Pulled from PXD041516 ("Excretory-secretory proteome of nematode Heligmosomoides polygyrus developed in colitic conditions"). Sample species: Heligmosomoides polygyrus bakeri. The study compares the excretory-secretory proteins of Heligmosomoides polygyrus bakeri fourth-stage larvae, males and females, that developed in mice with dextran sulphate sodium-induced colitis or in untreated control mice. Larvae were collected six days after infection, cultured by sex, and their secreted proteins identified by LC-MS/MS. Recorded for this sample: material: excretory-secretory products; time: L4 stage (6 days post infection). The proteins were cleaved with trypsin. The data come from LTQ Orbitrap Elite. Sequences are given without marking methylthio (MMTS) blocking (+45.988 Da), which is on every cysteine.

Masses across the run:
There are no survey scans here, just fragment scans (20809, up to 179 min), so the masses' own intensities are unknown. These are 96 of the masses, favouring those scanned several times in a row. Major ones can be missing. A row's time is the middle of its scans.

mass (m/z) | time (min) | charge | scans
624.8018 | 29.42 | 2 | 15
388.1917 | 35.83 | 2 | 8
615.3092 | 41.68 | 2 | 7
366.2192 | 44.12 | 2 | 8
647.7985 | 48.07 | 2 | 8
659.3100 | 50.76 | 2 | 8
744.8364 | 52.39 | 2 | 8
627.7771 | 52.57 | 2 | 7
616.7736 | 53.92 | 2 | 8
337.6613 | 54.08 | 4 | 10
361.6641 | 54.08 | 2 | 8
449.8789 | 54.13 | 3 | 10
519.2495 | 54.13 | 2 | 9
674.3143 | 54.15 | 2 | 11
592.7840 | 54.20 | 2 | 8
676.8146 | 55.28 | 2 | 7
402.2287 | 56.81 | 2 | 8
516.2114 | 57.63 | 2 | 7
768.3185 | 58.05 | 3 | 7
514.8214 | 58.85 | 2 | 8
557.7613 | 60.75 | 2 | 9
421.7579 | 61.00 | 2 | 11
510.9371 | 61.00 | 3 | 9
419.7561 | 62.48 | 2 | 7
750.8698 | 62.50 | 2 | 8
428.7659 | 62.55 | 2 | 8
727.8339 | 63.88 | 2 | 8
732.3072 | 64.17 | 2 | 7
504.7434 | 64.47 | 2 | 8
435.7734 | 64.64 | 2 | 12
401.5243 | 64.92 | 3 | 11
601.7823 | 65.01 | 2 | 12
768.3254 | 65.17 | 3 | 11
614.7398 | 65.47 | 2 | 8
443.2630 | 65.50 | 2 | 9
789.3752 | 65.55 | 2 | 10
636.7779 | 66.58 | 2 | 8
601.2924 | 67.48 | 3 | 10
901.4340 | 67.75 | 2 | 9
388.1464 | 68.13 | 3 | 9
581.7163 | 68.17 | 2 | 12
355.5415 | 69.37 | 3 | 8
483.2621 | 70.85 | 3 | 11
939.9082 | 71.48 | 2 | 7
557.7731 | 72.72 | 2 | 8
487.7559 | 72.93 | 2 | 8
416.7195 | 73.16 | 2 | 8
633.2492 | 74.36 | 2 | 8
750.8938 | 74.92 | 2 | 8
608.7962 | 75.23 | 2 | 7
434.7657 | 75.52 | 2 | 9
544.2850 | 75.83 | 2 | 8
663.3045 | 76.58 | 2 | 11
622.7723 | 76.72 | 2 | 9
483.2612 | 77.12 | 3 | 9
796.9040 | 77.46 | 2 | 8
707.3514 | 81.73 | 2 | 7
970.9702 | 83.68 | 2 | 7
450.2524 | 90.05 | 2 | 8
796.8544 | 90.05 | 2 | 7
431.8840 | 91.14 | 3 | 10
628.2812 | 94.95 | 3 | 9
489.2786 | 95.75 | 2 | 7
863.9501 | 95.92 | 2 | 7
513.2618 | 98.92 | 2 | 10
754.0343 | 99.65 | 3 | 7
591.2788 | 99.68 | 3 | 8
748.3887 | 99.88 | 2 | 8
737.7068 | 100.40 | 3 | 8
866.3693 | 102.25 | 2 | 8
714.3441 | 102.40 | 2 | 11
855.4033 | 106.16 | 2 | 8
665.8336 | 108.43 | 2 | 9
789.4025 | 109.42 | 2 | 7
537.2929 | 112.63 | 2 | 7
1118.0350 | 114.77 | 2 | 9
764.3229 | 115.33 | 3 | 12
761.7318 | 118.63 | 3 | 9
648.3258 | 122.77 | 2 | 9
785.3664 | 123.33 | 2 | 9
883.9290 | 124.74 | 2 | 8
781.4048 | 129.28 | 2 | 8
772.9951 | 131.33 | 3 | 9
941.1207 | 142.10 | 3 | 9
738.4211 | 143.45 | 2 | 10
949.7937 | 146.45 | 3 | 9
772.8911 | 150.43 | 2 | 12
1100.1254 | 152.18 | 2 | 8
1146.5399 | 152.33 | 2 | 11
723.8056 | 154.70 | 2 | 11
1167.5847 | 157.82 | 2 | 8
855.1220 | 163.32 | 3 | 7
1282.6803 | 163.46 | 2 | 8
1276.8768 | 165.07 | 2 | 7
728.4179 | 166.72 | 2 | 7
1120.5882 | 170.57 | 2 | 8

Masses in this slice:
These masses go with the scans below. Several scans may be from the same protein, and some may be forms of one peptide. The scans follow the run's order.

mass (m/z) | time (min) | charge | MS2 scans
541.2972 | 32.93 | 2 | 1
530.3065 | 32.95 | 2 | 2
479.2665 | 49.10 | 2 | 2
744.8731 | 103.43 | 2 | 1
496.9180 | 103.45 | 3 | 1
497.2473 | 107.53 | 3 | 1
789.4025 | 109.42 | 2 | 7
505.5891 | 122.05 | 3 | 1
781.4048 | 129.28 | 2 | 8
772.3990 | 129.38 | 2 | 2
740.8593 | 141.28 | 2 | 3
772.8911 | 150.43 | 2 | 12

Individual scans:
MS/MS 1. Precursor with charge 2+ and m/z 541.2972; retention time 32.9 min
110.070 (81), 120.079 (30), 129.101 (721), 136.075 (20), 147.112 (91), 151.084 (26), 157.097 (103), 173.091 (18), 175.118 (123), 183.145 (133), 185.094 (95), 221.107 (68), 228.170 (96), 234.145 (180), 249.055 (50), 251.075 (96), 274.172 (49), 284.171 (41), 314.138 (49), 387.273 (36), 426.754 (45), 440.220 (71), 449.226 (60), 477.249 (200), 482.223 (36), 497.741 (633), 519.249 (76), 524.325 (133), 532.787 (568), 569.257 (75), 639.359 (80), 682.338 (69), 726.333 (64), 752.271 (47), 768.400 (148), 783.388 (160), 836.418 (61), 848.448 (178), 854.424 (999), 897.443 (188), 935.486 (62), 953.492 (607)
Marked peaks: y1 at 147.112, y2 at 234.145, y4 at 482.223, y5 at 569.257, y6 at 682.338, y7 at 783.388, y8 at 854.424, y9 at 953.492, y9²⁺ at 477.249, b2 at 228.170, b8 at 848.448, b9 at 935.486, y1-H2O at 129.101, y8-H2O at 836.418, precursor-NH3²⁺ at 532.787, internal-AT at 173.091
Matches:
1. KVATLSPESK with a sodium ion in place of a proton (+21.982 Da) (unlocalised) 0.90
From: Fatty-acid and retinol-binding protein 1 (Q962H2)

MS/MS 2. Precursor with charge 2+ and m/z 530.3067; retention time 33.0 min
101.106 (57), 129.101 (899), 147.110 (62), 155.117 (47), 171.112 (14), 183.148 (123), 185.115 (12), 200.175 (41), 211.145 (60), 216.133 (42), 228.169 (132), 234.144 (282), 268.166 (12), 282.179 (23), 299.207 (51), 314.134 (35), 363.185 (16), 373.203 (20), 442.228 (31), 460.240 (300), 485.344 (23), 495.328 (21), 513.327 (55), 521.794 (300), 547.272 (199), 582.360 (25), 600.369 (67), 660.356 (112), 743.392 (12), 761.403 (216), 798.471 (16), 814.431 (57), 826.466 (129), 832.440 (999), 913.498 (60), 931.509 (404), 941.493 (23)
Relative to scan 1, the neutral mass is about 21.98 Da lighter. Recurring here: scan 1's b2, y1 and y2. Moved by the same mass: scan 1's b8 to 826.466, b9 to 913.498, y4 to 460.240, y5 to 547.272, y6 to 660.356.
Marked peaks: y1 at 147.110, y2 at 234.144, y3 at 363.185, y4 at 460.240, y5 at 547.272, y6 at 660.356, y7 at 761.403, y8 at 832.440, y9 at 931.509, b2 at 228.169, b3 at 299.207, b6 at 600.369, b8 at 826.466, b9 at 913.498, y1-H2O at 129.101, y2-H2O at 216.133, y4-H2O at 442.228, y7-H2O at 743.392, y8-H2O at 814.431, b2-NH3 at 211.145, b3-NH3 at 282.179, b5-H2O at 495.328, b6-H2O at 582.360, a1 at 101.106, a2 at 200.175, a8 at 798.471, precursor-NH3²⁺ at 521.794, internal-VA at 171.112, internal-SPE at 314.134
Matches:
1. KVATLSPESK 0.99
From: Fatty-acid and retinol-binding protein 1 (Q962H2)

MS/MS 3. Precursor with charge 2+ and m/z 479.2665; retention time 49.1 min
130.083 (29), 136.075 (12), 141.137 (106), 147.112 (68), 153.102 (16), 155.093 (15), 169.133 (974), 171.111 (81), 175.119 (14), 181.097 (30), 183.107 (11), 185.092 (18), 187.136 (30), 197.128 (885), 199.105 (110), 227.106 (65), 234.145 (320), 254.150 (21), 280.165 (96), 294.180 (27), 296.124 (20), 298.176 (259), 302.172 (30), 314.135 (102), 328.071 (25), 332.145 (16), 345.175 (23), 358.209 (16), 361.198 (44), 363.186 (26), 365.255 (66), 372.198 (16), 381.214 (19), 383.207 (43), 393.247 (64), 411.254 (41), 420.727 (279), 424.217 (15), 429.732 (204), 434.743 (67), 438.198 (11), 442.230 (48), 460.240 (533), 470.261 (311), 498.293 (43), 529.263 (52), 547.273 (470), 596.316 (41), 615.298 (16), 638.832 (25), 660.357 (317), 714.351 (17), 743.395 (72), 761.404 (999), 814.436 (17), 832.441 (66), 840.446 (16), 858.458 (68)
Against scan 2, this peptide measures about 102.08 Da lighter. Shared peaks include scan 2's y1, y2, y3, y4, y5, y6, y7 and y8. Moved by the same mass: scan 2's b3 to 197.128 (b2 here), b6 to 498.293 (b5 here).
Marked peaks: y1 at 147.112, y2 at 234.145, y3 at 363.186, y4 at 460.240, y5 at 547.273, y6 at 660.357, y7 at 761.404, y8 at 832.441, b2 at 197.128, b3 at 298.176, b5 at 498.293, y3-H2O at 345.175, y4-H2O at 442.230, y5-H2O at 529.263, y7-H2O at 743.395, y7-H2O²⁺ at 372.198, y8-H2O at 814.436, b3-H2O at 280.165, b4-H2O at 393.247, a2 at 169.133, precursor-H2O²⁺ at 470.261, internal-SP at 185.092, internal-SPE-H2O at 296.124, internal-TLS at 302.172, internal-SPE at 314.135
Matches:
1. (+26)-VATLSPESK 0.75
From: Fatty-acid and retinol-binding protein 1 (Q962H2), if the peptide is right

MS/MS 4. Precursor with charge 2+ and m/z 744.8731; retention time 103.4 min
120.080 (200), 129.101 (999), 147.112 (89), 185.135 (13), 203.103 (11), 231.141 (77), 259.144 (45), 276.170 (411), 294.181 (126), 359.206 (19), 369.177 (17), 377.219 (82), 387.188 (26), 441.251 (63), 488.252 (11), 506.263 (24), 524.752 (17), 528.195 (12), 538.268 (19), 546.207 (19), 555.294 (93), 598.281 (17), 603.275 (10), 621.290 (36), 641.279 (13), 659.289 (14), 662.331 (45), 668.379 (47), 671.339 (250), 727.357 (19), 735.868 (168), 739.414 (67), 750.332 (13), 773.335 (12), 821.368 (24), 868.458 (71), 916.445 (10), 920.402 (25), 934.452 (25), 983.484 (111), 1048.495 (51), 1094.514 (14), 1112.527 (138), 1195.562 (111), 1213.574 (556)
Marked peaks: y1 at 147.112, y2 at 294.181, y3 at 441.251, y4 at 555.294, y5 at 668.379, y6 at 739.414, y7 at 868.458, y8 at 983.484, y9 at 1112.527, y10 at 1213.574, y11²⁺ at 671.339, b2 at 276.170, b3 at 377.219, b4 at 506.263, b5 at 621.290, b6 at 750.332, b7 at 821.368, b8 at 934.452, b9 at 1048.495, b9²⁺ at 524.752, b10 at 1195.562, b10²⁺ at 598.281, y1-H2O at 129.101, y4-NH3 at 538.268, y9-H2O at 1094.514, y11-H2O²⁺ at 662.331, b2-NH3 at 259.144, b3-H2O at 359.206, b4-H2O at 488.252, b5-H2O at 603.275, b8-H2O at 916.445, precursor-H2O²⁺ at 735.868, immonium F at 120.080
Matches:
1. FKTEDEALNFFK 0.99
From: Fatty-acid and retinol-binding protein 1 (Q962H2)

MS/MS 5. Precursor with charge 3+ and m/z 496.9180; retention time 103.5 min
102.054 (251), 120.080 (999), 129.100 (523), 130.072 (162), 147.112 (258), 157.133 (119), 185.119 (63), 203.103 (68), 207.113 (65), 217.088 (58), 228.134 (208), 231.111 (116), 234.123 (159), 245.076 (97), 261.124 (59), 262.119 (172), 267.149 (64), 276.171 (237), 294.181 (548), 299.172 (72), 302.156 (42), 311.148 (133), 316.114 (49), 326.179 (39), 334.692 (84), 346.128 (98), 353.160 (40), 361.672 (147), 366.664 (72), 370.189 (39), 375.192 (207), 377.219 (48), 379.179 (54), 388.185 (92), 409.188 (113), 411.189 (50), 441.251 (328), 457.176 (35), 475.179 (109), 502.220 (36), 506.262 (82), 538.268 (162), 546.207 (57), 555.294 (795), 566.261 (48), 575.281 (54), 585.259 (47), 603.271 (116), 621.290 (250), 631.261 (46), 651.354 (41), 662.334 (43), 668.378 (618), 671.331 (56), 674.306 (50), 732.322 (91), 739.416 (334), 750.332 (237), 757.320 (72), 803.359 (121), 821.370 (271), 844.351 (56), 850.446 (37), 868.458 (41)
Same neutral mass as scan 4, in a different charge state and at about the same time. The peaks in common include scan 4's b7, y1, y2, y3, y4, y5, y6 and y7.
Marked peaks: y1 at 147.112, y2 at 294.181, y3 at 441.251, y4 at 555.294, y5 at 668.378, y5²⁺ at 334.692, y6 at 739.416, y7 at 868.458, b2 at 276.171, b3 at 377.219, b4 at 506.262, b5 at 621.290, b5²⁺ at 311.148, b6 at 750.332, b7 at 821.370, b7²⁺ at 411.189, y4-NH3 at 538.268, y5-NH3 at 651.354, y5-NH3²⁺ at 326.179, y7-H2O at 850.446, y11-H2O²⁺ at 662.334, b6-H2O at 732.322, b6-H2O²⁺ at 366.664, b7-H2O at 803.359, internal-LN at 228.134, internal-NF-CO at 234.123, internal-ED at 245.076, internal-NF at 262.119, internal-ALN at 299.172, internal-DEA at 316.114, internal-TED at 346.128, internal-NFF at 409.188, immonium E at 102.054, immonium F at 120.080
Matches:
1. FKTEDEALNFFK 0.99
From: Fatty-acid and retinol-binding protein 1 (Q962H2)

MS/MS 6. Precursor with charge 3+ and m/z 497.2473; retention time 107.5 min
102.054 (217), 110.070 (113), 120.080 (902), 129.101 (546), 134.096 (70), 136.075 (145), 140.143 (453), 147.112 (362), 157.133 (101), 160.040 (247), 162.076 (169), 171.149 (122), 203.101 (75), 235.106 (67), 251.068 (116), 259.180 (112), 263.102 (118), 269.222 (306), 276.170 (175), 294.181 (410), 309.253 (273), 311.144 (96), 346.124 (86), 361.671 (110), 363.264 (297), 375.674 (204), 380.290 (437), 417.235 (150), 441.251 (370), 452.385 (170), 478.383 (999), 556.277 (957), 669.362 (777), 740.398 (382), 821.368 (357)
Relative to scan 5, this peptide measures about 0.99 Da heavier. Shared peaks include scan 5's b2, b5²⁺, b7, y1, y2 and y3. Shifted by that mass: that scan's y4 to 556.277, y5 to 669.362, y6 to 740.398.
Marked peaks: y1 at 147.112, y2 at 294.181, y3 at 441.251, y4 at 556.277, y5 at 669.362, y6 at 740.398, b2 at 276.170, b5²⁺ at 311.144, b7 at 821.368, y1-H2O at 129.101, internal-N(deam)F-CO at 235.106, internal-N(deam)F at 263.102, internal-TED at 346.124, immonium E at 102.054, immonium F at 120.080
Matches:
1. FKTEDEALN(deam)FFK 0.99
From: Fatty-acid and retinol-binding protein 1 (Q962H2)

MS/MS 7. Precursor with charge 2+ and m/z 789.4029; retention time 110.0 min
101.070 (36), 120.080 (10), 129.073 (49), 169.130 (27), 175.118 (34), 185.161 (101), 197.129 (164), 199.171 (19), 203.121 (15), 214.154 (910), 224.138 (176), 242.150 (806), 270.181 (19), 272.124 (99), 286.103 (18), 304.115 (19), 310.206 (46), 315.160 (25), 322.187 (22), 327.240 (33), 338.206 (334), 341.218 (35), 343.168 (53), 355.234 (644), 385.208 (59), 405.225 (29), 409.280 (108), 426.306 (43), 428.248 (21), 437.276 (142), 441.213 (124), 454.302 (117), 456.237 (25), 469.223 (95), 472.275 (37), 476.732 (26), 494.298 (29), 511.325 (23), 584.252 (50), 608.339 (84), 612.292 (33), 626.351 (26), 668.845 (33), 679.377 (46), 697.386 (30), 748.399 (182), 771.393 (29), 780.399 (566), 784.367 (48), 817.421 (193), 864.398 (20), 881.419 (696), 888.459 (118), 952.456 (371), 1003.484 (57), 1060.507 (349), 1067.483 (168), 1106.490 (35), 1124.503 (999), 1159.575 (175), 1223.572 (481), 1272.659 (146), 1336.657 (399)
Marked peaks: y1 at 175.118, y2 at 322.187, y3 at 469.223, y4 at 584.252, y6 at 784.367, y7 at 881.419, y7²⁺ at 441.213, y8 at 952.456, y8²⁺ at 476.732, y9 at 1067.483, y10 at 1124.503, y11 at 1223.572, y11²⁺ at 612.292, y12 at 1336.657, b2 at 242.150, b3 at 355.234, b4 at 454.302, b5 at 511.325, b6 at 626.351, b7 at 697.386, y3-CH4SO at 405.225, y7-CH4SO at 817.421, y7-NH3 at 864.398, y8-CH4SO at 888.459, y9-CH4SO at 1003.484, y10-CH4SO at 1060.507, y10-H2O at 1106.490, y11-CH4SO at 1159.575, y12-CH4SO at 1272.659, b2-H2O at 224.138, b3-NH3 at 338.206, b4-NH3 at 437.276, b5-NH3 at 494.298, b6-H2O at 608.339, b7-H2O at 679.377, a1 at 101.070, a2 at 214.154, a3 at 327.240, a4 at 426.306, precursor-H2O²⁺ at 780.399, internal-LVG at 270.181, internal-VGD at 272.124, internal-LVGD at 385.208, immonium F at 120.080
Matches:
1. QILVGDAPSLDM(ox)FR 0.99
From: Fatty-acid and retinol-binding protein 1 (Q962H2)

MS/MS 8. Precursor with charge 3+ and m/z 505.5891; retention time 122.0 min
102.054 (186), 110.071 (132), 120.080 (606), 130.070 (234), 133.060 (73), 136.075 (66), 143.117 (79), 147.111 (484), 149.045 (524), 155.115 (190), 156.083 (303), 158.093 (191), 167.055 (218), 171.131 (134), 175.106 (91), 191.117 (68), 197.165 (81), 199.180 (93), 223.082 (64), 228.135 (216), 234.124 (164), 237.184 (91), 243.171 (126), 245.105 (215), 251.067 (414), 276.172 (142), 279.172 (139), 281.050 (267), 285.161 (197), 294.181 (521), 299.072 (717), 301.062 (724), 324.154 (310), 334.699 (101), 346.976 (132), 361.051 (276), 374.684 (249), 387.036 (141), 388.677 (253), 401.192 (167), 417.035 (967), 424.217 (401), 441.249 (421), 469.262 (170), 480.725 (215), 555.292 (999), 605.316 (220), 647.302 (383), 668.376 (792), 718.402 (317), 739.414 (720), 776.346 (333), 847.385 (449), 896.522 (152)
Compared with scan 5, this peptide measures about 26.01 Da heavier. The peaks in common include scan 5's y1, y2, y3, y4, y5 and y6. Shifted by that mass, divided by the ion's charge: scan 5's b5 to 647.302, b5²⁺ to 324.154, b6 to 776.346, b7 to 847.385.
Marked peaks: y1 at 147.111, y2 at 294.181, y3 at 441.249, y4 at 555.292, y5 at 668.376, y6 at 739.414, b5 at 647.302, b5²⁺ at 324.154, b6 at 776.346, b6²⁺ at 388.677, b7 at 847.385, y2-H2O at 276.172, b2-NH3 at 285.161, internal-LN at 228.135, immonium E at 102.054, immonium F at 120.080
Matches:
1. (+26)-FKTEDEALNFFK 0.65
From: Fatty-acid and retinol-binding protein 1 (Q962H2), if the peptide is right

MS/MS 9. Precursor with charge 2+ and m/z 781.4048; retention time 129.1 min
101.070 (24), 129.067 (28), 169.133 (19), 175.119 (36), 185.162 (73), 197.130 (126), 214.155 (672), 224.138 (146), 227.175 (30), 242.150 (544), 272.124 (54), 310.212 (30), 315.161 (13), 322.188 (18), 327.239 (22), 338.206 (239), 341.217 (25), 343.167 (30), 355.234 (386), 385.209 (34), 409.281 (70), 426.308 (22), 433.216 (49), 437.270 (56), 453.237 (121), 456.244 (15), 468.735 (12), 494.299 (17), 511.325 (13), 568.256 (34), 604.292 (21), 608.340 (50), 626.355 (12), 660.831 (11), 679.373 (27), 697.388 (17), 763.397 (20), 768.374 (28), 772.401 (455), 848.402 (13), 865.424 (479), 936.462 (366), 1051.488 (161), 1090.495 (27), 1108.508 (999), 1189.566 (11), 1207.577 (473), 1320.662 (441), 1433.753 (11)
Relative to scan 7, this peptide measures about 16.00 Da lighter. Recurring here: that scan's b2, b3, b5, b6, b7, y1 and y2. Moved by the same mass, divided by the ion's charge: scan 7's y4 to 568.256, y6 to 768.374, y7 to 865.424, y7²⁺ to 433.216, y8 to 936.462.
Marked peaks: y1 at 175.119, y2 at 322.188, y4 at 568.256, y6 at 768.374, y7 at 865.424, y7²⁺ at 433.216, y8 at 936.462, y8²⁺ at 468.735, y9 at 1051.488, y10 at 1108.508, y11 at 1207.577, y11²⁺ at 604.292, y12 at 1320.662, y12²⁺ at 660.831, y13 at 1433.753, b2 at 242.150, b3 at 355.234, b5 at 511.325, b6 at 626.355, b7 at 697.388, y7-NH3 at 848.402, y10-H2O at 1090.495, y11-H2O at 1189.566, b2-H2O at 224.138, b3-NH3 at 338.206, b5-NH3 at 494.299, b6-H2O at 608.340, b7-H2O at 679.373, a1 at 101.070, a2 at 214.155, a3 at 327.239, precursor-H2O²⁺ at 772.401, internal-IL at 227.175, internal-VGD at 272.124, internal-LVGD at 385.209
Matches:
1. QILVGDAPSLDMFR 0.99
From: Fatty-acid and retinol-binding protein 1 (Q962H2)

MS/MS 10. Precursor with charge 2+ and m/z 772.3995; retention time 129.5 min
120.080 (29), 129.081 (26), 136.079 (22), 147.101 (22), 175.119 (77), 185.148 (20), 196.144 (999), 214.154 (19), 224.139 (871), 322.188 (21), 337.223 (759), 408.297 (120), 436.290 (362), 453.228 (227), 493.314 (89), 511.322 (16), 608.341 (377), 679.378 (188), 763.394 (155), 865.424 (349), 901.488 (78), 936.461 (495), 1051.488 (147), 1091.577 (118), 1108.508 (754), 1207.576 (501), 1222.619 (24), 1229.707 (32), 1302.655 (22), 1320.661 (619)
Marked peaks: nothing assigned
Matches: unknown

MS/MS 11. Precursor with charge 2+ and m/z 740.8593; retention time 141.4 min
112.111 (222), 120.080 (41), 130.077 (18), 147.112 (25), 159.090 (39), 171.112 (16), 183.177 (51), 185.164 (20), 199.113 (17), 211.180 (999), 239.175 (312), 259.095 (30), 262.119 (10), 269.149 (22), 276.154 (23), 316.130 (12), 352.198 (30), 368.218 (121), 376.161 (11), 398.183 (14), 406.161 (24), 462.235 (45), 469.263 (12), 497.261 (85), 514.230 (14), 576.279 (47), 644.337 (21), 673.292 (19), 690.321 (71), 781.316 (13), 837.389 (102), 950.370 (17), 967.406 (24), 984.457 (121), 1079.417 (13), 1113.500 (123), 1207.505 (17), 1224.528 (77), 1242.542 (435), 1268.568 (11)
Marked peaks: y1 at 147.112, y2 at 276.154, y3 at 462.235, y4 at 576.279, y5 at 690.321, y6 at 837.389, y7 at 984.457, y8 at 1113.500, y9 at 1242.542, b2 at 239.175, b3 at 368.218, b4 at 497.261, y5-NH3 at 673.292, y9-H2O at 1224.528, a2 at 211.180, a4 at 469.263, internal-FN at 262.119, internal-WE at 316.130, internal-FNN at 376.161, internal-EEF at 406.161, immonium F at 120.080, immonium W at 159.090
Matches:
1. (+26)-VIEEFFNNWEK 0.75
From: Fatty-acid and retinol-binding protein 1 (Q962H2), if the peptide is right

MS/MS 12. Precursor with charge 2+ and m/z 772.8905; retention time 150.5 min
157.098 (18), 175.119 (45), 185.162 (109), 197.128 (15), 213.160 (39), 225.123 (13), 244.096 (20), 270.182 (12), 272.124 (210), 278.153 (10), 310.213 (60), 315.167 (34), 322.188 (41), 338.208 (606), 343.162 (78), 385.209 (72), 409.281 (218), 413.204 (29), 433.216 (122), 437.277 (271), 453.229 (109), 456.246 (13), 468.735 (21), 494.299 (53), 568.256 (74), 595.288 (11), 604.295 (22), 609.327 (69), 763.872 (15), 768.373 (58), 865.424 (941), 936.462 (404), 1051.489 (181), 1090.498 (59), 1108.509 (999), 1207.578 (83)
Against scan 9, the neutral mass is about 17.03 Da lighter. The peaks in common include that scan's y7, y7²⁺, y8, y8²⁺, y9, y10, y11 and y11²⁺. Moved by the same mass: scan 9's b2 to 225.123, b3 to 338.208, b5 to 494.299, b6 to 609.327.
Marked peaks: y1 at 175.119, y2 at 322.188, y3 at 453.229, y4 at 568.256, y6 at 768.373, y7 at 865.424, y7²⁺ at 433.216, y8 at 936.462, y8²⁺ at 468.735, y9 at 1051.489, y10 at 1108.509, y11 at 1207.578, y11²⁺ at 604.295, b2 at 225.123, b3 at 338.208, b4 at 437.277, b5 at 494.299, b6 at 609.327, y10-H2O at 1090.498, y11-H2O²⁺ at 595.288, a2 at 197.128, a3 at 310.213, a4 at 409.281, internal-VG at 157.098, internal-LV at 213.160, internal-LVG at 270.182, internal-VGD at 272.124, internal-VGDA at 343.162, internal-LVGD at 385.209, internal-PSLD at 413.204
Matches:
1. (pyro)-QILVGDAPSLDMFR 0.99
From: Fatty-acid and retinol-binding protein 1 (Q962H2)

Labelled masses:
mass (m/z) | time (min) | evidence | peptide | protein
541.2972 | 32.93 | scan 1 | KVATLSPESK, carrying a sodium ion in place of a proton (+21.982 Da) at an undetermined site | Fatty-acid and retinol-binding protein 1 (Q962H2)
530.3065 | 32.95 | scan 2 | KVATLSPESK | Fatty-acid and retinol-binding protein 1 (Q962H2)
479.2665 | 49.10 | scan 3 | (+26)-VATLSPESK (uncertain) | Fatty-acid and retinol-binding protein 1 (Q962H2), if the peptide is right
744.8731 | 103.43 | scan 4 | FKTEDEALNFFK | Fatty-acid and retinol-binding protein 1 (Q962H2)
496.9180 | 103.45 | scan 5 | FKTEDEALNFFK | Fatty-acid and retinol-binding protein 1 (Q962H2)
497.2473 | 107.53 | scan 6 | FKTEDEALN(deam)FFK | Fatty-acid and retinol-binding protein 1 (Q962H2)
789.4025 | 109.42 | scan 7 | QILVGDAPSLDM(ox)FR | Fatty-acid and retinol-binding protein 1 (Q962H2)
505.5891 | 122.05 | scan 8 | (+26)-FKTEDEALNFFK (uncertain) | Fatty-acid and retinol-binding protein 1 (Q962H2), if the peptide is right
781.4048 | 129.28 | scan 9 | QILVGDAPSLDMFR | Fatty-acid and retinol-binding protein 1 (Q962H2)
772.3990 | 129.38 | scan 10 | not assigned | -
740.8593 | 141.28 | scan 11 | (+26)-VIEEFFNNWEK (uncertain) | Fatty-acid and retinol-binding protein 1 (Q962H2), if the peptide is right
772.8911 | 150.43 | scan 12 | (pyro)-QILVGDAPSLDMFR | Fatty-acid and retinol-binding protein 1 (Q962H2)

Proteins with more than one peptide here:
- Scans 1, 2, 4, 5, 6, 7, 9 and 12: 3 peptides of Fatty-acid and retinol-binding protein 1 (Q962H2). These scans cover residues 62-73, 93-102 and 118-131 of its 170 residues. Scans 3, 8 and 11 may belong here too.